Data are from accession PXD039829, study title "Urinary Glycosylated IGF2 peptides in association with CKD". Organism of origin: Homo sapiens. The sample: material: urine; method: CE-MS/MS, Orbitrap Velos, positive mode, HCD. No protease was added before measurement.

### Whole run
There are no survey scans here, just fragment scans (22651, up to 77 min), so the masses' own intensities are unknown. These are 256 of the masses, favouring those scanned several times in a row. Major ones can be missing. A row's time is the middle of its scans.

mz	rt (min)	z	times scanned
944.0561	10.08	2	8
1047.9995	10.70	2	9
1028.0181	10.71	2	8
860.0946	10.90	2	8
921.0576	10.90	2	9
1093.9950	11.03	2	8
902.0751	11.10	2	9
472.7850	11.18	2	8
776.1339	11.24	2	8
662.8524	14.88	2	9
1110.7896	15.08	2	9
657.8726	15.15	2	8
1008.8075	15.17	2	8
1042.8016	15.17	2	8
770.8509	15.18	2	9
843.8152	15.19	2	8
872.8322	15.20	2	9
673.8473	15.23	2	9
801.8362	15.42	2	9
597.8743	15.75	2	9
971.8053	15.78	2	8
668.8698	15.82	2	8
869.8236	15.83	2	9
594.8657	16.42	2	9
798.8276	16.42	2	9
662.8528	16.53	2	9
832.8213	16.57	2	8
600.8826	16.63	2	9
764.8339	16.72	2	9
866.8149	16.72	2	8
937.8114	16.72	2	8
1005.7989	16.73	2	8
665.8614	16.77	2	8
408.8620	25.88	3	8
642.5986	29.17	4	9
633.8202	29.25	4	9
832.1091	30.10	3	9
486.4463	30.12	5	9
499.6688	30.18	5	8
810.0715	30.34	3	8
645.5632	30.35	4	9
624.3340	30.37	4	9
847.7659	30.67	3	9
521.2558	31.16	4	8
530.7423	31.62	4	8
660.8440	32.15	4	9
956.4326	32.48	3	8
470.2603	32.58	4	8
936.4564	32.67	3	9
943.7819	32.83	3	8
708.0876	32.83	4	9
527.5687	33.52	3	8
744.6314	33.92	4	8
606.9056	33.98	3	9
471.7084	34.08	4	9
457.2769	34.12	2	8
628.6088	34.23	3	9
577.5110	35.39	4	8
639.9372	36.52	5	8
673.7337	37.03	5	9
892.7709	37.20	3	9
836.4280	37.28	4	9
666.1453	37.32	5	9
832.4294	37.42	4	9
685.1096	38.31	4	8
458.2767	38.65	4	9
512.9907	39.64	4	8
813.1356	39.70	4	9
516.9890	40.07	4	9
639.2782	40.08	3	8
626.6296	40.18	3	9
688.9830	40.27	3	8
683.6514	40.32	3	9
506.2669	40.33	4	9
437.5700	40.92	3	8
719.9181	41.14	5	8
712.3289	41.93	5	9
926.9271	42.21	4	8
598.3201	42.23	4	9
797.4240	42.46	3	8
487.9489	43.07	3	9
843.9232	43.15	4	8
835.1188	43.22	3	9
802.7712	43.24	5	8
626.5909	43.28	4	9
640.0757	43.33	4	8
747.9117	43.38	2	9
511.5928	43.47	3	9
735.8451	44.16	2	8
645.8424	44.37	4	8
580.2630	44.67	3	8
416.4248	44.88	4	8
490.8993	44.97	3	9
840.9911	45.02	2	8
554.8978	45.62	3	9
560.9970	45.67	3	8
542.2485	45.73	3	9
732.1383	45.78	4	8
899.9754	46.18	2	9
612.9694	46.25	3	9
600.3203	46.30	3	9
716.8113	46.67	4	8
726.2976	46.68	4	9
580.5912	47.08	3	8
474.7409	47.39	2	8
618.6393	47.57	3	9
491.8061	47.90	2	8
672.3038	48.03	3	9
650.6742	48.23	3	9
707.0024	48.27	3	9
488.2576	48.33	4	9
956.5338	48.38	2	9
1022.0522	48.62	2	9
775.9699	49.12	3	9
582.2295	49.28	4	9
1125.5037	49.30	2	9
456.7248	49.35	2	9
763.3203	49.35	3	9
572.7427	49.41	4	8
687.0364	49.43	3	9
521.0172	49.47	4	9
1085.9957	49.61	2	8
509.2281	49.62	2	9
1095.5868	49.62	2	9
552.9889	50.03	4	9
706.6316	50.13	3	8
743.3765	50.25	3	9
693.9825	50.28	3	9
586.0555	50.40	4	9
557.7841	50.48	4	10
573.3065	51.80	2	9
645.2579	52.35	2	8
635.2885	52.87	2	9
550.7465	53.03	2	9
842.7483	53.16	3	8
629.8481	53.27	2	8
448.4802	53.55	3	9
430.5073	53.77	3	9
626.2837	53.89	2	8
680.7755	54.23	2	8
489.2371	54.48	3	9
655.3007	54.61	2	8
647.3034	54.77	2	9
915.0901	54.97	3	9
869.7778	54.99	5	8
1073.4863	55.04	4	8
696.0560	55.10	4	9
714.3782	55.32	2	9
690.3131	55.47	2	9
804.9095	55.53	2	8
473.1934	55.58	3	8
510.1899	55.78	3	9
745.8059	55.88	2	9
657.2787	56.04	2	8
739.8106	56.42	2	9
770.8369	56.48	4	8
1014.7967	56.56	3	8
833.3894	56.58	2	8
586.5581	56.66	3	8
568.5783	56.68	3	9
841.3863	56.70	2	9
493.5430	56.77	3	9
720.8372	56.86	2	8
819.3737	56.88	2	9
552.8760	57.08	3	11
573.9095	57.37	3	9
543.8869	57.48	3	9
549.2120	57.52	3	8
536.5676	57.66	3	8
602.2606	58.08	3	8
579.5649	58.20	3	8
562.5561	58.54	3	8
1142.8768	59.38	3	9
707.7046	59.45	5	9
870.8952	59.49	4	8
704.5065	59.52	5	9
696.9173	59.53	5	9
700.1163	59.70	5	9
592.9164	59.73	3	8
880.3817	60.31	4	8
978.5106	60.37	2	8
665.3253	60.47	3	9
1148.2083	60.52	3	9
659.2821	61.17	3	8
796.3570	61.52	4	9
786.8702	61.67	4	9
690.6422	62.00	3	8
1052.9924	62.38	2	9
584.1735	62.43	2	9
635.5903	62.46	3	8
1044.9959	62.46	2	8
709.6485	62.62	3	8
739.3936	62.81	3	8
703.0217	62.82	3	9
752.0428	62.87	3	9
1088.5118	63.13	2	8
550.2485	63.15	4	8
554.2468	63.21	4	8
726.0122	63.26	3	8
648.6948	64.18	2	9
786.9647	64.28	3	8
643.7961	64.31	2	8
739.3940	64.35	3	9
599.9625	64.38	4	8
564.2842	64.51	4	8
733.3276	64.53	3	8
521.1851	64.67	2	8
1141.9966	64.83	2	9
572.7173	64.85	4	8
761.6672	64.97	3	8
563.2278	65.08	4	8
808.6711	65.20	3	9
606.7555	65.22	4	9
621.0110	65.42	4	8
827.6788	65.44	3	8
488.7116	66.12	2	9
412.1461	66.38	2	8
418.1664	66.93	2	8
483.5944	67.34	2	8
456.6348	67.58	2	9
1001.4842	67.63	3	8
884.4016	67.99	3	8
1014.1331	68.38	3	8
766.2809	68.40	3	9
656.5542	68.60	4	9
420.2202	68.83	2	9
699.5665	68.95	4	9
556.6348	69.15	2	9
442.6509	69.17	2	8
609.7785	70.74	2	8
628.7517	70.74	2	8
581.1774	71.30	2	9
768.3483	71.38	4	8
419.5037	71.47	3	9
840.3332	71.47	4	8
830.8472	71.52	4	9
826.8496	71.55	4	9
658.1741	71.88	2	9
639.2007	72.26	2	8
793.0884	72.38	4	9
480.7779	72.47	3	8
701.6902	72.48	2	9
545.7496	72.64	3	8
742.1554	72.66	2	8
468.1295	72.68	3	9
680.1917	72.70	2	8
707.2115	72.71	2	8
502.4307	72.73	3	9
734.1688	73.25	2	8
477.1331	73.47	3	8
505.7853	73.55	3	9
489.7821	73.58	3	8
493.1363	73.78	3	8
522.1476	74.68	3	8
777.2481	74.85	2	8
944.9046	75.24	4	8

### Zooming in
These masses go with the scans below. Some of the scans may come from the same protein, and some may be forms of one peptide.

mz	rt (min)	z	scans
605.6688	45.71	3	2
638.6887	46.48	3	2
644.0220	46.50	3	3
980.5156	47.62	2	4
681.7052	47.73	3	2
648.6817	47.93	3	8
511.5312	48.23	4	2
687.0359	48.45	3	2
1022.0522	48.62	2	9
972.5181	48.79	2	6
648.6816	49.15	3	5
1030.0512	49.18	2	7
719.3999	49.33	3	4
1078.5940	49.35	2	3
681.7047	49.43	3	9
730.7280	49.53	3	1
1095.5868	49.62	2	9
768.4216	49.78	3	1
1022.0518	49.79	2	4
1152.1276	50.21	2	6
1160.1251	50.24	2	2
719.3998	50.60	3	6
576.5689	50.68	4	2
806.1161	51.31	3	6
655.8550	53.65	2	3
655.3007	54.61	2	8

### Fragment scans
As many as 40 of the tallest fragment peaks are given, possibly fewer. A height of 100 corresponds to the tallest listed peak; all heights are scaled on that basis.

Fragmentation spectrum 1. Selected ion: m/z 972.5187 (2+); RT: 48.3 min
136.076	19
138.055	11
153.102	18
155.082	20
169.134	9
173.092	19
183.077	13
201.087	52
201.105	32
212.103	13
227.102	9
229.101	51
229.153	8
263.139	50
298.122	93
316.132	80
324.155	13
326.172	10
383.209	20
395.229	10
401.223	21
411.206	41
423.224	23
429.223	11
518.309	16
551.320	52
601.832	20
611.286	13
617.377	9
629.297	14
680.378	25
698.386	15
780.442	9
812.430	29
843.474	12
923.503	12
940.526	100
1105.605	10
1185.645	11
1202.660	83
Ion assignments:
- 173.092: a2
- 183.077: b2-H2O
- 201.087: b2
- 263.139: y2
- 298.122: PMS-H2O internal
- 316.132: PMS internal
- 324.155: PPE internal
- 326.172: PEV internal
- 395.229: SIPP internal
- 423.224: PPEV internal
- 518.309: KFNK internal
- 551.320: PPEVK internal
- 601.832: y10++
- 611.286: b6-H2O
- 629.297: b6
- 698.386: PPEVKF internal
- 780.442: y6
- 1105.605: y9
- 1202.660: y10
Sequences that fit: {"EAIPMSIPPEVKFNKPF": "fairly high"}
Source protein: Alpha-1-antitrypsin (SERPINA1, P01009)

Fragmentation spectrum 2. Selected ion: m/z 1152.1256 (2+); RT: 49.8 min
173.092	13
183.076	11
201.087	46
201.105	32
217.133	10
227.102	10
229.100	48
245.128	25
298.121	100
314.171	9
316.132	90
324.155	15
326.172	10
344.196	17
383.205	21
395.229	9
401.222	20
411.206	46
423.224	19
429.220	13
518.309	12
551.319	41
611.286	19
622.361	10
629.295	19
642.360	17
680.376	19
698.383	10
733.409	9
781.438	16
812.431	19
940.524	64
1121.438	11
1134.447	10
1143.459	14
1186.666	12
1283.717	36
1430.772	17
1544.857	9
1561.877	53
Against scan 1, this peptide measures about 359.21 Da heavier. Recurring here: that scan's b2 and b6. Moved by the same mass, divided by the ion's charge: scan 1's y2 to 622.361 (y5 here), y10 to 1561.877 (y13 here), y10++ to 781.438 (y13++ here).
Ion assignments:
- 173.092: a2
- 183.076: b2-H2O
- 201.087: b2
- 298.121: PMS-H2O internal
- 314.171: b3
- 316.132: PMS internal
- 324.155: PPE internal
- 326.172: PEV internal
- 344.196: PFV internal
- 395.229: SIPP internal
- 423.224: PPEV internal
- 518.309: KFNK internal
- 551.319: PPEVK internal
- 611.286: b6-H2O
- 622.361: y5
- 629.295: b6
- 698.383: PPEVKF internal
- 781.438: y13++
- 1544.857: y13-NH3
- 1561.877: y13
Sequences that fit: {"EAIPMSIPPEVKFNKPFVFL": "fairly high"}
Source protein: Alpha-1-antitrypsin (SERPINA1, P01009)

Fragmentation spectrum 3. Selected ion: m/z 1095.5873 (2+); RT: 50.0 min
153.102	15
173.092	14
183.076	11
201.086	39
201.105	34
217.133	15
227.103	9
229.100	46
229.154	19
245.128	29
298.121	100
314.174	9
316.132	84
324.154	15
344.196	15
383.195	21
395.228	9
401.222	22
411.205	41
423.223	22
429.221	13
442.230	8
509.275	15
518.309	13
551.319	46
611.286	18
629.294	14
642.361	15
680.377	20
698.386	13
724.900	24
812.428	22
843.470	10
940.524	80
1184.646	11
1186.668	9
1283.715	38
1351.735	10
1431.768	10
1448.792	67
Relative to scan 2, the neutral mass is about 113.08 Da lighter. Recurring here: that scan's b2, b3 and b6. Moved by the same mass, divided by the ion's charge: that scan's y5 to 509.275 (y4 here), y13 to 1448.792 (y12 here), y13++ to 724.900 (y12++ here).
Ion assignments:
- 173.092: a2
- 183.076: b2-H2O
- 201.086: b2
- 298.121: PMS-H2O internal
- 314.174: b3
- 316.132: PMS internal
- 324.154: PPE internal
- 344.196: PFV internal
- 395.228: SIPP internal
- 423.223: PPEV internal
- 509.275: y4
- 518.309: KFNK internal
- 551.319: PPEVK internal
- 611.286: b6-H2O
- 629.294: b6
- 698.386: PPEVKF internal
- 724.900: y12++
- 1351.735: y11
- 1431.768: y12-NH3
- 1448.792: y12
Sequences that fit: {"EAIPMSIPPEVKFNKPFVF": "fairly high"}
Source protein: Alpha-1-antitrypsin (SERPINA1, P01009)

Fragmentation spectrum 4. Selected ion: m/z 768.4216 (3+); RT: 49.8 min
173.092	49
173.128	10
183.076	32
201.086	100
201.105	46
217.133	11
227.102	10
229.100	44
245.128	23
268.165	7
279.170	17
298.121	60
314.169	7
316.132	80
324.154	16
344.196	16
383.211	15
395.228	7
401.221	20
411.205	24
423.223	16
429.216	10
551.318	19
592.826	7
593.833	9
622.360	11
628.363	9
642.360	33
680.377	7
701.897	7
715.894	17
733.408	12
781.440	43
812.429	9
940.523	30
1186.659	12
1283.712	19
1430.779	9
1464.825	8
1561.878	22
Same neutral mass as scan 2, at another charge and at about the same time. Shared peaks include that scan's b2, b3, y5, y13 and y13++.
Ion assignments:
- 173.092: a2
- 183.076: b2-H2O
- 201.086: b2
- 279.170: y2
- 298.121: PMS-H2O internal
- 314.169: b3
- 316.132: PMS internal
- 324.154: PPE internal
- 344.196: PFV internal
- 395.228: SIPP internal
- 423.223: PPEV internal
- 429.216: IPMS internal
- 551.318: PPEVK internal
- 622.360: y5
- 781.440: y13++
- 1464.825: y12
- 1561.878: y13
Sequences that fit: {"EAIPMSIPPEVKFNKPFVFL": "fairly high"}
Source protein: Alpha-1-antitrypsin (SERPINA1, P01009)

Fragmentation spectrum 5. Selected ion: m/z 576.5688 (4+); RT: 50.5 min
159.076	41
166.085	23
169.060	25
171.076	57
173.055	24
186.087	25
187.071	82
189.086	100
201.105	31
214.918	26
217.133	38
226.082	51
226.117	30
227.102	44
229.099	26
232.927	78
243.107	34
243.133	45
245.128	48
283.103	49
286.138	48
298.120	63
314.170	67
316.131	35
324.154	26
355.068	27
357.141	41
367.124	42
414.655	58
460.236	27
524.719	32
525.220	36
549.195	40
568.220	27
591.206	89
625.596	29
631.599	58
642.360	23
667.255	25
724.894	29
Ion assignments:
- 166.085: y1
- 243.133: b2
- 314.170: b3
- 724.894: y12++
Sequences that fit: {"LEAIPMSIPPEVKFNKPFVF": "low"}
Source protein: Alpha-1-antitrypsin (SERPINA1, P01009), if the peptide is right

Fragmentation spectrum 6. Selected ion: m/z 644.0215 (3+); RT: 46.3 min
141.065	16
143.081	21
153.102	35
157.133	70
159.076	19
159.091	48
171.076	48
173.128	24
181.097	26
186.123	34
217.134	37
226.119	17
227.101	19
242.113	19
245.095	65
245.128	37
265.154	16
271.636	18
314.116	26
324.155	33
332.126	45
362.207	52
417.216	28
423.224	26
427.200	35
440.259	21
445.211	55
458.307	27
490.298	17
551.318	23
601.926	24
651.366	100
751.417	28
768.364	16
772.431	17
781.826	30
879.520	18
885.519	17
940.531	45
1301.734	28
Ion assignments:
- 157.133: a2
- 265.154: y2
- 314.116: PM(ox)S-H2O internal
- 324.155: PPE internal
- 332.126: PM(ox)S internal
- 362.207: y3
- 423.224: PPEV internal
- 440.259: y7++
- 445.211: IPM(ox)S internal
- 490.298: y4
- 551.318: PPEVK internal
- 651.366: y11++
- 751.417: y6
- 879.520: y7
- 1301.734: y11
Sequences that fit: {"AIPM(ox)SIPPEVKFNKPFV": "fairly high"}
Source protein: Alpha-1-antitrypsin (SERPINA1, P01009)

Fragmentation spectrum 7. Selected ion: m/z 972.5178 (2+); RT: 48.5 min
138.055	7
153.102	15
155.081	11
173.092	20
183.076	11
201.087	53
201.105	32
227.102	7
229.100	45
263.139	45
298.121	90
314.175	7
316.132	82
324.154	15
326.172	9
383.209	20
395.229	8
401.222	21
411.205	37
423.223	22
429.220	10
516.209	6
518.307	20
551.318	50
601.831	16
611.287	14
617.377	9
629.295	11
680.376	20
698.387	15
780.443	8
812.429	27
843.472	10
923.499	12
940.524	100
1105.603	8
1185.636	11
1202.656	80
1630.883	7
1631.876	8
The same precursor as scan 1 and at about the same time. Shared peaks include that scan's b2, b6, y2, y6, y9, y10 and y10++.
Ion assignments:
- 173.092: a2
- 183.076: b2-H2O
- 201.087: b2
- 263.139: y2
- 298.121: PMS-H2O internal
- 314.175: b3
- 316.132: PMS internal
- 324.154: PPE internal
- 326.172: PEV internal
- 395.229: SIPP internal
- 423.223: PPEV internal
- 518.307: KFNK internal
- 551.318: PPEVK internal
- 601.831: y10++
- 611.287: b6-H2O
- 629.295: b6
- 698.387: PPEVKF internal
- 780.443: y6
- 1105.603: y9
- 1185.636: y10-NH3
- 1202.656: y10
Sequences that fit: {"EAIPMSIPPEVKFNKPF": "fairly high"}
Source protein: Alpha-1-antitrypsin (SERPINA1, P01009)

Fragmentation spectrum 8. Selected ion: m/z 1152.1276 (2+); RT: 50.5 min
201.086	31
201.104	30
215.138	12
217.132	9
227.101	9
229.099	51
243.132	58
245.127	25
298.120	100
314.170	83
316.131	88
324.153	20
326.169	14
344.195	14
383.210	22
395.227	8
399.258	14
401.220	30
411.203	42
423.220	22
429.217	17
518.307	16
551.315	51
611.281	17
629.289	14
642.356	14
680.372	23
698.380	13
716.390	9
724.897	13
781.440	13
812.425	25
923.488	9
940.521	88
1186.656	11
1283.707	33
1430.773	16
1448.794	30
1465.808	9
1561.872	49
Against scan 3, this peptide measures about 113.08 Da heavier. The peaks in common include scan 3's y12 and y12++. Shifted by that mass: scan 3's b2 to 314.170 (b3 here).
Ion assignments:
- 215.138: a2
- 243.132: b2
- 298.120: PMS-H2O internal
- 314.170: b3
- 316.131: PMS internal
- 324.153: PPE internal
- 326.169: PEV internal
- 344.195: PFV internal
- 395.227: SIPP internal
- 423.220: PPEV internal
- 429.217: IPMS internal
- 518.307: KFNK internal
- 551.315: PPEVK internal
- 698.380: PPEVKF internal
- 716.390: y12-NH3++
- 724.897: y12++
- 781.440: y13++
- 1430.773: y12-H2O
- 1448.794: y12
- 1561.872: y13
Sequences that fit: {"LEAIPMSIPPEVKFNKPFVF": "low"}
Source protein: Alpha-1-antitrypsin (SERPINA1, P01009), if the peptide is right

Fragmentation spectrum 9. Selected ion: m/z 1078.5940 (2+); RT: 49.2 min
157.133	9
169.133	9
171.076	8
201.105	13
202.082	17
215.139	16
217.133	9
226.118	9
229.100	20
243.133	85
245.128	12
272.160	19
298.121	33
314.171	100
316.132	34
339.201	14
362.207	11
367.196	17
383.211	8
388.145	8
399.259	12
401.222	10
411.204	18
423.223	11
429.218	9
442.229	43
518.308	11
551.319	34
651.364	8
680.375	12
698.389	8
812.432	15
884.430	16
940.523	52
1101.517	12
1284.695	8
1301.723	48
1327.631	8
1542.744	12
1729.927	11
Against scan 6, the neutral mass is about 226.13 Da heavier. Recurring here: scan 6's y3, y11 and y11++.
Ion assignments:
- 215.139: a2
- 243.133: b2
- 298.121: PMS-H2O internal
- 314.171: b3
- 316.132: PMS internal
- 362.207: y3
- 423.223: PPEV internal
- 429.218: IPMS internal
- 518.308: KFNK internal
- 551.319: PPEVK internal
- 651.364: y11++
- 698.389: PPEVKF internal
- 1284.695: y11-NH3
- 1301.723: y11
- 1729.927: y15
Sequences that fit: {"LEAIPMSIPPEVKFNKPFV": "fairly high"}
Source protein: Alpha-1-antitrypsin (SERPINA1, P01009)

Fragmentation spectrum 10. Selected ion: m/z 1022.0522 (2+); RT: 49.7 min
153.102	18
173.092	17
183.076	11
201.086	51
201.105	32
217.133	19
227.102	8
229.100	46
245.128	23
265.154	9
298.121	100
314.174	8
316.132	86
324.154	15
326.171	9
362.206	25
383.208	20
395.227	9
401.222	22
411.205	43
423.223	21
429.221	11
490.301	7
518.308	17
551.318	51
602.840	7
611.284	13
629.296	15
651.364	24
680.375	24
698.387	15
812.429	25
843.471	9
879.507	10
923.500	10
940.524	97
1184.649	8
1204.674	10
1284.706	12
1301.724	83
Against scan 1, this peptide measures about 99.07 Da heavier. Shared peaks include scan 1's b2 and b6. Shifted by that mass, divided by the ion's charge: that scan's y2 to 362.206 (y3 here), y6 to 879.507 (y7 here), y9 to 1204.674 (y10 here), y10 to 1301.724 (y11 here), y10++ to 651.364 (y11++ here).
Ion assignments:
- 173.092: a2
- 183.076: b2-H2O
- 201.086: b2
- 265.154: y2
- 298.121: PMS-H2O internal
- 314.174: b3
- 316.132: PMS internal
- 324.154: PPE internal
- 326.171: PEV internal
- 362.206: y3
- 395.227: SIPP internal
- 423.223: PPEV internal
- 490.301: y4
- 518.308: KFNK internal
- 551.318: PPEVK internal
- 602.840: y10++
- 611.284: b6-H2O
- 629.296: b6
- 651.364: y11++
- 698.387: PPEVKF internal
- 879.507: y7
- 1204.674: y10
- 1284.706: y11-NH3
- 1301.724: y11
Sequences that fit: {"EAIPMSIPPEVKFNKPFV": "high"}
Source protein: Alpha-1-antitrypsin (SERPINA1, P01009)

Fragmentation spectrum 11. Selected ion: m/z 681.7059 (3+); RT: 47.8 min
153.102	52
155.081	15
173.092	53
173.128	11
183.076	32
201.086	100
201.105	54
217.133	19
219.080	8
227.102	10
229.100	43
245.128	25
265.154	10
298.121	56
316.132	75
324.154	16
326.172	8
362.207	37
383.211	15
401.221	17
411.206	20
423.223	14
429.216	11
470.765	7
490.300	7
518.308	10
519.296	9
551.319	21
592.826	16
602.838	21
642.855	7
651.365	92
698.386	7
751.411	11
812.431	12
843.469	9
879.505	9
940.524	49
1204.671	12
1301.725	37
Same neutral mass as scan 10, at another charge, but 2 min earlier. Recurring here: scan 10's y2, y3, y4, y7, y10, y10++, y11 and y11++.
Ion assignments:
- 173.092: a2
- 183.076: b2-H2O
- 201.086: b2
- 201.105: PM-CO internal
- 217.133: PF-CO internal
- 219.080: MS internal
- 227.102: PE internal
- 229.100: PM internal
- 245.128: PF internal
- 265.154: y2
- 298.121: PMS-H2O internal
- 316.132: PMS internal
- 324.154: PPE internal
- 326.172: PEV internal
- 362.207: y3
- 423.223: PPEV internal
- 429.216: IPMS internal
- 490.300: y4
- 518.308: KFNK internal
- 551.319: PPEVK internal
- 602.838: y10++
- 642.855: y11-NH3++
- 651.365: y11++
- 698.386: PPEVKF internal
- 751.411: y6
- 879.505: y7
- 1204.671: y10
- 1301.725: y11
Sequences that fit: {"EAIPMSIPPEVKFNKPFV": "fairly high"}
Source protein: Alpha-1-antitrypsin (SERPINA1, P01009)

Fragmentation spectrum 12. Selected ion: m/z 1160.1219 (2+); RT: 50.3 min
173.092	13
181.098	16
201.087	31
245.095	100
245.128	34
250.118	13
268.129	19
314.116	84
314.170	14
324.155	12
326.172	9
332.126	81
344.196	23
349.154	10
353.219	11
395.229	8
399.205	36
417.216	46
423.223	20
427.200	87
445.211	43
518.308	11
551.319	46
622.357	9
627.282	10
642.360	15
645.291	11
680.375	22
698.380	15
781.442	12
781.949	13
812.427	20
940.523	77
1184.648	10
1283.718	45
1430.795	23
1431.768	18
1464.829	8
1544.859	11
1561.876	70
Relative to scan 4, the neutral mass is about 15.99 Da heavier. The peaks in common include scan 4's b2, b3, y5, y12, y13 and y13++.
Ion assignments:
- 173.092: a2
- 201.087: b2
- 314.170: b3
- 622.357: y5
- 627.282: b6-H2O
- 645.291: b6
- 781.442: y13++
- 781.949: y13++ isotope
- 1464.829: y12
- 1544.859: y13-NH3
- 1561.876: y13
Sequences that fit: {"EAIPM(ox)SIPPEVKFNKPFVFL": "fairly high"}
Source protein: Alpha-1-antitrypsin (SERPINA1, P01009)

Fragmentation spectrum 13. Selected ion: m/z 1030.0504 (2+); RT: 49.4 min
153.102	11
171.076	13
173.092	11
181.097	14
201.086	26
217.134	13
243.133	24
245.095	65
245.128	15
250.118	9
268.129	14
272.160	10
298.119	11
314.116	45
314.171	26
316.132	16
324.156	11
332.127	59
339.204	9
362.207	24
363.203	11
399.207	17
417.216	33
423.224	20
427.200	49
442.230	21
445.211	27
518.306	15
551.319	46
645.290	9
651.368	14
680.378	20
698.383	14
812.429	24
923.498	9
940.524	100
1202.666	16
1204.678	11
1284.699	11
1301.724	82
Against scan 11, this peptide measures about 15.99 Da heavier. Recurring here: that scan's b2, y3, y10, y11 and y11++.
Ion assignments:
- 173.092: a2
- 201.086: b2
- 314.116: PM(ox)S-H2O internal
- 314.171: b3
- 324.156: PPE internal
- 332.127: PM(ox)S internal
- 362.207: y3
- 423.224: PPEV internal
- 445.211: IPM(ox)S internal
- 518.306: KFNK internal
- 551.319: PPEVK internal
- 645.290: b6
- 651.368: y11++
- 698.383: PPEVKF internal
- 1204.678: y10
- 1284.699: y11-NH3
- 1301.724: y11
Sequences that fit: {"EAIPM(ox)SIPPEVKFNKPFV": "fairly high"}
Source protein: Alpha-1-antitrypsin (SERPINA1, P01009)

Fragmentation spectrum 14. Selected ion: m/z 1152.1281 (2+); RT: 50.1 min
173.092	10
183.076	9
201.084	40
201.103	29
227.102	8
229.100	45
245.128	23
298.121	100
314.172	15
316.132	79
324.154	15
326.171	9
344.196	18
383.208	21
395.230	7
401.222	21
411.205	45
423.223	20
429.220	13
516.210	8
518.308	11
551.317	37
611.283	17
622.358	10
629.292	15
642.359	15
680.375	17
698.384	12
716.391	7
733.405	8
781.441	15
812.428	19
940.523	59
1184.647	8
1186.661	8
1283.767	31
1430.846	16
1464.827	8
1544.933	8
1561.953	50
The same neutral mass as scan 4, in a different charge state and at about the same time. Shared peaks include that scan's b2, b3, y5, y12 and y13++.
Ion assignments:
- 173.092: a2
- 183.076: b2-H2O
- 201.084: b2
- 314.172: b3
- 611.283: b6-H2O
- 622.358: y5
- 629.292: b6
- 781.441: y13++
- 1464.827: y12
Sequences that fit: {"EAIPMSIPPEVKFNKPFVFL": "fairly high"}
Source protein: Alpha-1-antitrypsin (SERPINA1, P01009)

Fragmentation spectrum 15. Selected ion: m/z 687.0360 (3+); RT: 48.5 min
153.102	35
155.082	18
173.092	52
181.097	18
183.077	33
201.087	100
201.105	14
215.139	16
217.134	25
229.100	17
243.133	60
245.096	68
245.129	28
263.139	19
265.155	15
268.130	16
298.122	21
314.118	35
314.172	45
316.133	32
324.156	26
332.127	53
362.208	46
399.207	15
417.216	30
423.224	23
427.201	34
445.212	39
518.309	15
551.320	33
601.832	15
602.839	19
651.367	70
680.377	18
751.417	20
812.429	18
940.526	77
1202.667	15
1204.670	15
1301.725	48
The same neutral mass as scan 13, in a different charge state. Shared peaks include that scan's b2, b3, y3, y10, y11 and y11++.
Ion assignments:
- 173.092: a2
- 183.077: b2-H2O
- 201.087: b2
- 265.155: y2
- 314.118: PM(ox)S-H2O internal
- 314.172: b3
- 324.156: PPE internal
- 332.127: PM(ox)S internal
- 362.208: y3
- 423.224: PPEV internal
- 445.212: IPM(ox)S internal
- 518.309: KFNK internal
- 551.320: PPEVK internal
- 602.839: y10++
- 651.367: y11++
- 751.417: y6
- 1204.670: y10
- 1301.725: y11
Sequences that fit: {"EAIPM(ox)SIPPEVKFNKPFV": "fairly high"}
Source protein: Alpha-1-antitrypsin (SERPINA1, P01009)

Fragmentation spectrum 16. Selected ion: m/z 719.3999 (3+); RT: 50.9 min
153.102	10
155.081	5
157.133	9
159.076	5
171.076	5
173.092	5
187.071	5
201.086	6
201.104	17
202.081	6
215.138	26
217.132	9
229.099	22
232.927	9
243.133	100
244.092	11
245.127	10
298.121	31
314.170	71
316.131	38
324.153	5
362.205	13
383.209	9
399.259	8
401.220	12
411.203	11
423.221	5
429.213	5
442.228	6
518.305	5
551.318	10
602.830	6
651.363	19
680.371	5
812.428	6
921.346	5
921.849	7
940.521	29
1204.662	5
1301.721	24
The same neutral mass as scan 9, at another charge, but 2 min later. Recurring here: that scan's b2, b3, y3, y11 and y11++.
Ion assignments:
- 173.092: EA-CO internal
- 201.086: EA internal
- 201.104: PM-CO internal
- 215.138: a2
- 217.132: PF-CO internal
- 229.099: PM internal
- 243.133: b2
- 245.127: PF internal
- 298.121: PMS-H2O internal
- 314.170: b3
- 316.131: PMS internal
- 324.153: PPE internal
- 362.205: y3
- 423.221: PPEV internal
- 429.213: IPMS internal
- 518.305: KFNK internal
- 551.318: PPEVK internal
- 651.363: y11++
- 1204.662: y10
- 1301.721: y11
Sequences that fit: {"LEAIPMSIPPEVKFNKPFV": "fairly high"}
Source protein: Alpha-1-antitrypsin (SERPINA1, P01009)

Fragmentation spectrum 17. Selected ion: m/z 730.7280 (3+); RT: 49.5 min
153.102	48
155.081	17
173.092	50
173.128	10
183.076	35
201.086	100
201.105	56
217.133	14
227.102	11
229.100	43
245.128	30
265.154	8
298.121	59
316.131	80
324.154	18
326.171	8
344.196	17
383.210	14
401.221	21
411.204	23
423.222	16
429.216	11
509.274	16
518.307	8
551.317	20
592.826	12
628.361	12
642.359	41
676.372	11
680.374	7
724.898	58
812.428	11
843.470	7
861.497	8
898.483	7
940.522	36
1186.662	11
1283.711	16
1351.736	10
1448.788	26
Same neutral mass as scan 3, at another charge and at about the same time. The peaks in common include scan 3's b2, y4, y11, y12 and y12++.
Ion assignments:
- 173.092: a2
- 183.076: b2-H2O
- 201.086: b2
- 265.154: y2
- 298.121: PMS-H2O internal
- 316.131: PMS internal
- 324.154: PPE internal
- 326.171: PEV internal
- 344.196: PFV internal
- 423.222: PPEV internal
- 429.216: IPMS internal
- 509.274: y4
- 518.307: KFNK internal
- 551.317: PPEVK internal
- 676.372: y11++
- 724.898: y12++
- 898.483: y7
- 1351.736: y11
- 1448.788: y12
Sequences that fit: {"EAIPMSIPPEVKFNKPFVF": "fairly high"}
Source protein: Alpha-1-antitrypsin (SERPINA1, P01009)

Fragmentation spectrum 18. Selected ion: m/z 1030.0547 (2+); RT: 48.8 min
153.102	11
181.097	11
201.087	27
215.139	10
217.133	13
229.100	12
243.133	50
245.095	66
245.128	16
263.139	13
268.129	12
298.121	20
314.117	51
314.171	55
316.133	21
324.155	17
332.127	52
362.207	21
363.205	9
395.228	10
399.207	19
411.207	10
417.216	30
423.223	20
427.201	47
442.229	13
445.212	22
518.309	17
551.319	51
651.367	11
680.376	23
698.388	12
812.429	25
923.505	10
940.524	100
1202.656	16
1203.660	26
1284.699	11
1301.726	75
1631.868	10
The same precursor as scan 13. Shared peaks include scan 13's b2, b3, y3, y11 and y11++.
Ion assignments:
- 201.087: b2
- 314.117: PM(ox)S-H2O internal
- 314.171: b3
- 324.155: PPE internal
- 332.127: PM(ox)S internal
- 362.207: y3
- 395.228: SIPP internal
- 423.223: PPEV internal
- 445.212: IPM(ox)S internal
- 518.309: KFNK internal
- 551.319: PPEVK internal
- 651.367: y11++
- 698.388: PPEVKF internal
- 1284.699: y11-NH3
- 1301.726: y11
Sequences that fit: {"EAIPM(ox)SIPPEVKFNKPFV": "low"}
Source protein: Alpha-1-antitrypsin (SERPINA1, P01009), if the peptide is right

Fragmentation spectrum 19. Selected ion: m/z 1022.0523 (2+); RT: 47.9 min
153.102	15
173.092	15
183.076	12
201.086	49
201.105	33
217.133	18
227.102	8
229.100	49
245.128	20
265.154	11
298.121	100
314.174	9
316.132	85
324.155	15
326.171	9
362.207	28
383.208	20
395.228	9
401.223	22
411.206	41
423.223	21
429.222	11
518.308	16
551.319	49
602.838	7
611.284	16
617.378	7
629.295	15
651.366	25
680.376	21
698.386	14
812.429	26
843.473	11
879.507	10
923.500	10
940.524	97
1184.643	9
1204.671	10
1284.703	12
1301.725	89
Same precursor as scan 10, but 2 min earlier. Recurring here: scan 10's b6, y2, y3, y7, y10, y10++, y11 and y11++.
Ion assignments:
- 173.092: a2
- 183.076: b2-H2O
- 201.086: b2
- 265.154: y2
- 298.121: PMS-H2O internal
- 314.174: b3
- 316.132: PMS internal
- 324.155: PPE internal
- 326.171: PEV internal
- 362.207: y3
- 395.228: SIPP internal
- 423.223: PPEV internal
- 518.308: KFNK internal
- 551.319: PPEVK internal
- 602.838: y10++
- 611.284: b6-H2O
- 629.295: b6
- 651.366: y11++
- 698.386: PPEVKF internal
- 879.507: y7
- 1204.671: y10
- 1284.703: y11-NH3
- 1301.725: y11
Sequences that fit: {"EAIPMSIPPEVKFNKPFV": "fairly high"}
Source protein: Alpha-1-antitrypsin (SERPINA1, P01009)

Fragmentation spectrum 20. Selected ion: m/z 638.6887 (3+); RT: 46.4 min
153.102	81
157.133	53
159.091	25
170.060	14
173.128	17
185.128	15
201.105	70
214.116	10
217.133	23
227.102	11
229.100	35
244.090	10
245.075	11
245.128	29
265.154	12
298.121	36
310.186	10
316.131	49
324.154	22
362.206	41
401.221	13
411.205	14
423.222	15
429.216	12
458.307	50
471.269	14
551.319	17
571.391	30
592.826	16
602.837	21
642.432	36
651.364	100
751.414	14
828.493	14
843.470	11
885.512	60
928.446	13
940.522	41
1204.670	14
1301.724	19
Compared with scan 6, this peptide measures about 16.00 Da lighter. Shared peaks include scan 6's y2, y3, y6, y11 and y11++.
Ion assignments:
- 157.133: a2
- 185.128: b2
- 265.154: y2
- 298.121: PMS-H2O internal
- 316.131: PMS internal
- 324.154: PPE internal
- 362.206: y3
- 423.222: PPEV internal
- 429.216: IPMS internal
- 551.319: PPEVK internal
- 602.837: y10++
- 651.364: y11++
- 751.414: y6
- 1204.670: y10
- 1301.724: y11
Sequences that fit: {"AIPMSIPPEVKFNKPFV": "fairly high"}
Source protein: Alpha-1-antitrypsin (SERPINA1, P01009)
Looks chimeric with: WGKVNVDEVGGEALGRLL (3+), giving y4 458.307, b4 471.269, y5 571.391, y6 642.432, y8 828.493, y9 885.512, b8 928.446

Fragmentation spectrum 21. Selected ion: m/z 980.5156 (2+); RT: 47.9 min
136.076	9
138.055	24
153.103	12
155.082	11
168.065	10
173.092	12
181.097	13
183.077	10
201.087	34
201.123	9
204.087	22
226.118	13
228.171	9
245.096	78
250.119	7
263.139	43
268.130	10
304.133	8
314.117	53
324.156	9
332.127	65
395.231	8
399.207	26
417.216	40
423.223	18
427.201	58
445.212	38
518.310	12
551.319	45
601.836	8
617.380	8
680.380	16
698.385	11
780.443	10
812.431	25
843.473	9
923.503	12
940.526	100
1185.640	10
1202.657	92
Compared with scan 1, the neutral mass is about 15.99 Da heavier. Shared peaks include scan 1's b2, y2, y6, y10 and y10++.
Ion assignments:
- 173.092: a2
- 183.077: b2-H2O
- 201.087: b2
- 263.139: y2
- 314.117: PM(ox)S-H2O internal
- 324.156: PPE internal
- 332.127: PM(ox)S internal
- 395.231: SIPP internal
- 423.223: PPEV internal
- 445.212: IPM(ox)S internal
- 518.310: KFNK internal
- 551.319: PPEVK internal
- 601.836: y10++
- 698.385: PPEVKF internal
- 780.443: y6
- 1185.640: y10-NH3
- 1202.657: y10
Sequences that fit: {"EAIPM(ox)SIPPEVKFNKPF": "fairly high"}
Source protein: Alpha-1-antitrypsin (SERPINA1, P01009)

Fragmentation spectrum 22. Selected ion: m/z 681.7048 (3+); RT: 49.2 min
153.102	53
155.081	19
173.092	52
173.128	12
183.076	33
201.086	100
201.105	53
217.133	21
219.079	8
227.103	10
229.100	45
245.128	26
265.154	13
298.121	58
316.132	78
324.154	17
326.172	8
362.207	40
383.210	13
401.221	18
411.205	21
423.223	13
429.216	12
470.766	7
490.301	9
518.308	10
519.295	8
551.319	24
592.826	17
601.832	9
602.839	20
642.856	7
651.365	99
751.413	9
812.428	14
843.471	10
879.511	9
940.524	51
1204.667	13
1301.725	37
Same neutral mass as scan 19, in a different charge state. Recurring here: scan 19's b2, y2, y3, y7, y10, y10++, y11 and y11++.
Ion assignments:
- 173.092: a2
- 183.076: b2-H2O
- 201.086: b2
- 201.105: PM-CO internal
- 217.133: PF-CO internal
- 219.079: MS internal
- 227.103: PE internal
- 229.100: PM internal
- 245.128: PF internal
- 265.154: y2
- 298.121: PMS-H2O internal
- 316.132: PMS internal
- 324.154: PPE internal
- 326.172: PEV internal
- 362.207: y3
- 423.223: PPEV internal
- 429.216: IPMS internal
- 490.301: y4
- 518.308: KFNK internal
- 551.319: PPEVK internal
- 602.839: y10++
- 642.856: y11-NH3++
- 651.365: y11++
- 751.413: y6
- 879.511: y7
- 1204.667: y10
- 1301.725: y11
Sequences that fit: {"EAIPMSIPPEVKFNKPFV": "fairly high"}
Source protein: Alpha-1-antitrypsin (SERPINA1, P01009)

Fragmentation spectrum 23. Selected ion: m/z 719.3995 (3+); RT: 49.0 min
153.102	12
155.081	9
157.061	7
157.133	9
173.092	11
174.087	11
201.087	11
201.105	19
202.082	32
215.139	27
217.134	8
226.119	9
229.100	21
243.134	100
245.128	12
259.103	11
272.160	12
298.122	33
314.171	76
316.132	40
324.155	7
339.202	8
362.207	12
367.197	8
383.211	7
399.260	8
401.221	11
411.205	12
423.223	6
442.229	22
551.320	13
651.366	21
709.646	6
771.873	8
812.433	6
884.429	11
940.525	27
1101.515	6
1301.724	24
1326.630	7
Same precursor as scan 16, but 2 min earlier. The peaks in common include scan 16's b2, b3, y3, y11 and y11++.
Ion assignments:
- 215.139: a2
- 243.134: b2
- 298.122: PMS-H2O internal
- 314.171: b3
- 316.132: PMS internal
- 324.155: PPE internal
- 362.207: y3
- 423.223: PPEV internal
- 551.320: PPEVK internal
- 651.366: y11++
- 1301.724: y11
Sequences that fit: {"LEAIPMSIPPEVKFNKPFV": "low"}
Source protein: Alpha-1-antitrypsin (SERPINA1, P01009), if the peptide is right

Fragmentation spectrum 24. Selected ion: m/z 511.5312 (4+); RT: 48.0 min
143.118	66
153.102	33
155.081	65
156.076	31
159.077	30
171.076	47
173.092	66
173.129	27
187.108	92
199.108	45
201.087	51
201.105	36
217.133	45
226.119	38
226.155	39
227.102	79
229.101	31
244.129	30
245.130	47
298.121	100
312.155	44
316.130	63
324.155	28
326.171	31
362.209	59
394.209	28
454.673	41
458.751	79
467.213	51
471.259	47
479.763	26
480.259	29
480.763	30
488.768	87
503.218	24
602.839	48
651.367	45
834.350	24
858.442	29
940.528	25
The same neutral mass as scan 11, at another charge and at about the same time. The peaks in common include that scan's b2, y3, y10++ and y11++.
Ion assignments:
- 173.092: a2
- 201.087: b2
- 362.209: y3
- 602.839: y10++
- 651.367: y11++
Sequences that fit: {"EAIPMSIPPEVKFNKPFV": "low"}
Source protein: Alpha-1-antitrypsin (SERPINA1, P01009), if the peptide is right

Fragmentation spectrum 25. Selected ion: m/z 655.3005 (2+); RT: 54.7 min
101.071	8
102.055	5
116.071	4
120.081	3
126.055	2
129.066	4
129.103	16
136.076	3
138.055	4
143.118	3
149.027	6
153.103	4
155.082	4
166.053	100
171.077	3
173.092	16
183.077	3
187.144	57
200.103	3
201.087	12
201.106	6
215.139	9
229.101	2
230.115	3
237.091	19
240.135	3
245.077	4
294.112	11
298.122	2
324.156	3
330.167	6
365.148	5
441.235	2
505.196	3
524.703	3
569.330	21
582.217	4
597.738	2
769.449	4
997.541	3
Ion assignments:
- 101.071: AG-CO internal
- 102.055: E immonium
- 129.066: AG internal
- 166.053: y1
- 173.092: y2-CH4SO
- 183.077: EA-H2O internal
- 187.144: a2
- 200.103: AAG internal
- 201.087: EA internal
- 215.139: b2
- 230.115: y3-CH4SO
- 237.091: y2
- 245.077: DE internal
- 294.112: y3
- 330.167: b3
- 365.148: y4
Sequences that fit: {"TIDEKGTEAAGAM(ox)": "high"}
Source protein: Alpha-1-antitrypsin (SERPINA1, P01009)

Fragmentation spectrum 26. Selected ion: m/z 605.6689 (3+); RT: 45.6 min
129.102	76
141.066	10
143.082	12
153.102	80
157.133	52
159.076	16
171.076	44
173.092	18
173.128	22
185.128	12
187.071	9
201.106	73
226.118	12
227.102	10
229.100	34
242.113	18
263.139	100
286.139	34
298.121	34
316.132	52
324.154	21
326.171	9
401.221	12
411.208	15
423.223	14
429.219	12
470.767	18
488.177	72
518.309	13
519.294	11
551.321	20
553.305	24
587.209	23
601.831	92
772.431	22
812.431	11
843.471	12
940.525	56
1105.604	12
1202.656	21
Against scan 20, the neutral mass is about 99.06 Da lighter. The peaks in common include scan 20's b2. Shifted by that mass, divided by the ion's charge: that scan's y3 to 263.139 (y2 here), y10 to 1105.604 (y9 here), y10++ to 553.305 (y9++ here), y11 to 1202.656 (y10 here), y11++ to 601.831 (y10++ here).
Ion assignments:
- 157.133: a2
- 185.128: b2
- 263.139: y2
- 298.121: PMS-H2O internal
- 316.132: PMS internal
- 324.154: PPE internal
- 326.171: PEV internal
- 423.223: PPEV internal
- 429.219: IPMS internal
- 518.309: KFNK internal
- 551.321: PPEVK internal
- 553.305: y9++
- 601.831: y10++
- 1105.604: y9
- 1202.656: y10
Sequences that fit: {"AIPMSIPPEVKFNKPF": "fairly high"}
Source protein: Alpha-1-antitrypsin (SERPINA1, P01009)

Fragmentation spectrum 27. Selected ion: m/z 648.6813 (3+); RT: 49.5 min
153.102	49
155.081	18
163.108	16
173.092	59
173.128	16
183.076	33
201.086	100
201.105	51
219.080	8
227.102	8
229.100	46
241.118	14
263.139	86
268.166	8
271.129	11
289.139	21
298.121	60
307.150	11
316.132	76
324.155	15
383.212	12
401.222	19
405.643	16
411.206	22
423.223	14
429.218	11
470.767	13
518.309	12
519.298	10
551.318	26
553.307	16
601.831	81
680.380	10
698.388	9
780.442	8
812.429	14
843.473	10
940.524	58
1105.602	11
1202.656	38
The same neutral mass as scan 1, at another charge. Recurring here: scan 1's b2, y2, y6, y9, y10 and y10++.
Ion assignments:
- 173.092: a2
- 183.076: b2-H2O
- 201.086: b2
- 263.139: y2
- 298.121: PMS-H2O internal
- 316.132: PMS internal
- 324.155: PPE internal
- 423.223: PPEV internal
- 429.218: IPMS internal
- 518.309: KFNK internal
- 551.318: PPEVK internal
- 553.307: y9++
- 601.831: y10++
- 698.388: PPEVKF internal
- 780.442: y6
- 1105.602: y9
- 1202.656: y10
Sequences that fit: {"EAIPMSIPPEVKFNKPF": "fairly high"}
Source protein: Alpha-1-antitrypsin (SERPINA1, P01009)

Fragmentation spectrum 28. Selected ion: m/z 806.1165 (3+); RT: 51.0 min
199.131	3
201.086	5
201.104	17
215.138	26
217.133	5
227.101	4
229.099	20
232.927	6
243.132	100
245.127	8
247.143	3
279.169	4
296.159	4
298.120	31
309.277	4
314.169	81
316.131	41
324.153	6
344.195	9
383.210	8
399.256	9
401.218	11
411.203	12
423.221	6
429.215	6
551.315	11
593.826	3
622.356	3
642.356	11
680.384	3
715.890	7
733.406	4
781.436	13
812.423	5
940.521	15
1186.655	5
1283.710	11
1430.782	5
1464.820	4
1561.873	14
Relative to scan 4, this peptide measures about 113.08 Da heavier. The peaks in common include scan 4's y2, y5, y12, y13 and y13++. Moved by the same mass: that scan's b2 to 314.169 (b3 here).
Ion assignments:
- 201.086: EA internal
- 201.104: PM-CO internal
- 215.138: a2
- 217.133: PF-CO internal
- 227.101: PE internal
- 229.099: PM internal
- 243.132: b2
- 245.127: PF internal
- 247.143: FV internal
- 279.169: y2
- 296.159: b3-H2O
- 298.120: PMS-H2O internal
- 314.169: b3
- 316.131: PMS internal
- 324.153: PPE internal
- 344.195: PFV internal
- 423.221: PPEV internal
- 429.215: IPMS internal
- 551.315: PPEVK internal
- 622.356: y5
- 781.436: y13++
- 1464.820: y12
- 1561.873: y13
Sequences that fit: {"LEAIPMSIPPEVKFNKPFVFL": "fairly high"}
Source protein: Alpha-1-antitrypsin (SERPINA1, P01009)

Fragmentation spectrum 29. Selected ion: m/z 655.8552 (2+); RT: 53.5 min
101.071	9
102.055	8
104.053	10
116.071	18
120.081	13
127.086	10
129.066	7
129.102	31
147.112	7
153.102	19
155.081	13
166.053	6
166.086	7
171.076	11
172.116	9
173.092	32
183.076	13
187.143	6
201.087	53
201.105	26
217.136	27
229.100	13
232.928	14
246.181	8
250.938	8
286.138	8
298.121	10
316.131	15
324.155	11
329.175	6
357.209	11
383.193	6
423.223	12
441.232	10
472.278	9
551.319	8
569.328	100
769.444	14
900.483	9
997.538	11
Against scan 7, the neutral mass is about 633.33 Da lighter. Recurring here: that scan's b2. Moved by the same mass: that scan's y6 to 147.112 (y1 here), y9 to 472.278 (y4 here), y10 to 569.328 (y5 here).
Ion assignments:
- 102.055: a1
- 104.053: M immonium
- 129.102: y1-H2O
- 147.112: y1
- 173.092: a2
- 183.076: b2-H2O
- 201.087: b2
- 201.105: PM-CO internal
- 229.100: PM internal
- 246.181: y2
- 298.121: PMS-H2O internal
- 316.131: PMS internal
- 324.155: PPE internal
- 357.209: y3-H2O
- 423.223: PPEV internal
- 472.278: y4
- 551.319: y5-H2O
- 569.328: y5
- 769.444: y7
- 900.483: y8
- 997.538: y9
Sequences that fit: {"EAIPMSIPPEVK": "high"}
Source protein: Alpha-1-antitrypsin (SERPINA1, P01009)

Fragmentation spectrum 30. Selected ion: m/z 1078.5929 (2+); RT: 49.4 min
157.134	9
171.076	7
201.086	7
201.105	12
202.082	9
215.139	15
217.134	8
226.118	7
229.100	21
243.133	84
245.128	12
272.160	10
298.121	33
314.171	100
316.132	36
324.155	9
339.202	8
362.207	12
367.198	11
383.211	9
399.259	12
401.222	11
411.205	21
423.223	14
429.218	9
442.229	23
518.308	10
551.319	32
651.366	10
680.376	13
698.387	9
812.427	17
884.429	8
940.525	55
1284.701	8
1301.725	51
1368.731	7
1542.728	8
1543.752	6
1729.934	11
Same precursor as scan 9 and at about the same time. Recurring here: scan 9's b2, b3, y3, y11, y11++ and y15.
Ion assignments:
- 215.139: a2
- 243.133: b2
- 298.121: PMS-H2O internal
- 314.171: b3
- 316.132: PMS internal
- 324.155: PPE internal
- 362.207: y3
- 423.223: PPEV internal
- 429.218: IPMS internal
- 518.308: KFNK internal
- 551.319: PPEVK internal
- 651.366: y11++
- 698.387: PPEVKF internal
- 1284.701: y11-NH3
- 1301.725: y11
- 1729.934: y15
Sequences that fit: {"LEAIPMSIPPEVKFNKPFV": "fairly high"}
Source protein: Alpha-1-antitrypsin (SERPINA1, P01009)

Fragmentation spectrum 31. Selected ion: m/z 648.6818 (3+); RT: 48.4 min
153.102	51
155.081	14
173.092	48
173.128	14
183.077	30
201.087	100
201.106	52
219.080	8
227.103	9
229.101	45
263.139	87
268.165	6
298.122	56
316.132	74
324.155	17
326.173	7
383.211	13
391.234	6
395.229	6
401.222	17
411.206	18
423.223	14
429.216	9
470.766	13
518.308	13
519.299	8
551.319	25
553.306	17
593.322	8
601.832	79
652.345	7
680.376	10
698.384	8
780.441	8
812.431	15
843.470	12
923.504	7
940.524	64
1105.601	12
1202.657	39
The same neutral mass as scan 1, in a different charge state and at about the same time. Shared peaks include scan 1's b2, y2, y6, y9, y10 and y10++.
Ion assignments:
- 173.092: a2
- 183.077: b2-H2O
- 201.087: b2
- 201.106: PM-CO internal
- 219.080: MS internal
- 227.103: PE internal
- 229.101: PM internal
- 263.139: y2
- 298.122: PMS-H2O internal
- 316.132: PMS internal
- 324.155: PPE internal
- 326.173: PEV internal
- 391.234: y3
- 395.229: SIPP internal
- 423.223: PPEV internal
- 429.216: IPMS internal
- 518.308: KFNK internal
- 551.319: PPEVK internal
- 553.306: y9++
- 593.322: y10-NH3++
- 601.832: y10++
- 652.345: y5
- 698.384: PPEVKF internal
- 780.441: y6
- 1105.601: y9
- 1202.657: y10
Sequences that fit: {"EAIPMSIPPEVKFNKPF": "fairly high"}
Source protein: Alpha-1-antitrypsin (SERPINA1, P01009)

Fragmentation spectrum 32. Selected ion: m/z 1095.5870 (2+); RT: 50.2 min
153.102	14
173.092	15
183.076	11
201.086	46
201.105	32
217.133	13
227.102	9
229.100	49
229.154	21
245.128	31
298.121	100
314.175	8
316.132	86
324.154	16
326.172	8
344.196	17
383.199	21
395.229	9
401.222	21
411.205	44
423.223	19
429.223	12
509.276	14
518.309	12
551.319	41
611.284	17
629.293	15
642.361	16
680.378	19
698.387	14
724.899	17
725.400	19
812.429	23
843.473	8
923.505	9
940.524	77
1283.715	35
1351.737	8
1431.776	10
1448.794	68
Same precursor as scan 3 and at about the same time. The peaks in common include scan 3's b2, b3, b6, y4, y11, y12 and y12++.
Ion assignments:
- 173.092: a2
- 183.076: b2-H2O
- 201.086: b2
- 298.121: PMS-H2O internal
- 314.175: b3
- 316.132: PMS internal
- 324.154: PPE internal
- 326.172: PEV internal
- 344.196: PFV internal
- 395.229: SIPP internal
- 423.223: PPEV internal
- 509.276: y4
- 518.309: KFNK internal
- 551.319: PPEVK internal
- 611.284: b6-H2O
- 629.293: b6
- 698.387: PPEVKF internal
- 724.899: y12++
- 725.400: y12++ isotope
- 1351.737: y11
- 1431.776: y12-NH3
- 1448.794: y12
Sequences that fit: {"EAIPMSIPPEVKFNKPFVF": "fairly high"}
Source protein: Alpha-1-antitrypsin (SERPINA1, P01009)

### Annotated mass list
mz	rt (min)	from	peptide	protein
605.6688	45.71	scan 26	AIPMSIPPEVKFNKPF	SERPINA1
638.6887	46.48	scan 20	AIPMSIPPEVKFNKPFV	SERPINA1
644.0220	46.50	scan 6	AIPM(ox)SIPPEVKFNKPFV	SERPINA1
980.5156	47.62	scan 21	EAIPM(ox)SIPPEVKFNKPF	SERPINA1
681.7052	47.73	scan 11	EAIPMSIPPEVKFNKPFV	SERPINA1
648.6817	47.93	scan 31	EAIPMSIPPEVKFNKPF	SERPINA1
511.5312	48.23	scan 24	EAIPMSIPPEVKFNKPFV (uncertain)	SERPINA1, if the peptide is right
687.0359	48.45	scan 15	EAIPM(ox)SIPPEVKFNKPFV	SERPINA1
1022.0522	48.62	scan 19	EAIPMSIPPEVKFNKPFV	SERPINA1
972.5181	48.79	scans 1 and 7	EAIPMSIPPEVKFNKPF	SERPINA1
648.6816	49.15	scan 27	EAIPMSIPPEVKFNKPF	SERPINA1
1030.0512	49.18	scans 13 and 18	EAIPM(ox)SIPPEVKFNKPFV	SERPINA1
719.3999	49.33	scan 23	LEAIPMSIPPEVKFNKPFV (uncertain)	SERPINA1, if the peptide is right
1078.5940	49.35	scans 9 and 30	LEAIPMSIPPEVKFNKPFV	SERPINA1
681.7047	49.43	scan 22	EAIPMSIPPEVKFNKPFV	SERPINA1
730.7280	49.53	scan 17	EAIPMSIPPEVKFNKPFVF	SERPINA1
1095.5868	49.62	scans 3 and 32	EAIPMSIPPEVKFNKPFVF	SERPINA1
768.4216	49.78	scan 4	EAIPMSIPPEVKFNKPFVFL	SERPINA1
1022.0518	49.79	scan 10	EAIPMSIPPEVKFNKPFV	SERPINA1
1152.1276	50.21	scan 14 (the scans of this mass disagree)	EAIPMSIPPEVKFNKPFVFL	SERPINA1
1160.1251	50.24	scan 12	EAIPM(ox)SIPPEVKFNKPFVFL	SERPINA1
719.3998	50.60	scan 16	LEAIPMSIPPEVKFNKPFV	SERPINA1
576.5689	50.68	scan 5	LEAIPMSIPPEVKFNKPFVF (uncertain)	SERPINA1, if the peptide is right
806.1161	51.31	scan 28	LEAIPMSIPPEVKFNKPFVFL	SERPINA1
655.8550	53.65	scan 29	EAIPMSIPPEVK	SERPINA1
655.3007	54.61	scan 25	TIDEKGTEAAGAM(ox)	SERPINA1

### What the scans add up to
- Scans 1, 2, 3, 4, 6, 7, 9, 10, 11, 12, 13, 14, 15, 16, 17, 19, 20, 21, 22, 25, 26, 27, 28, 29, 30, 31 and 32: 10 peptides of Alpha-1-antitrypsin (SERPINA1, P01009). These scans cover residues 363-375 and 377-397 of its 418 residues. Scans 5, 8, 18, 23 and 24 may belong here too.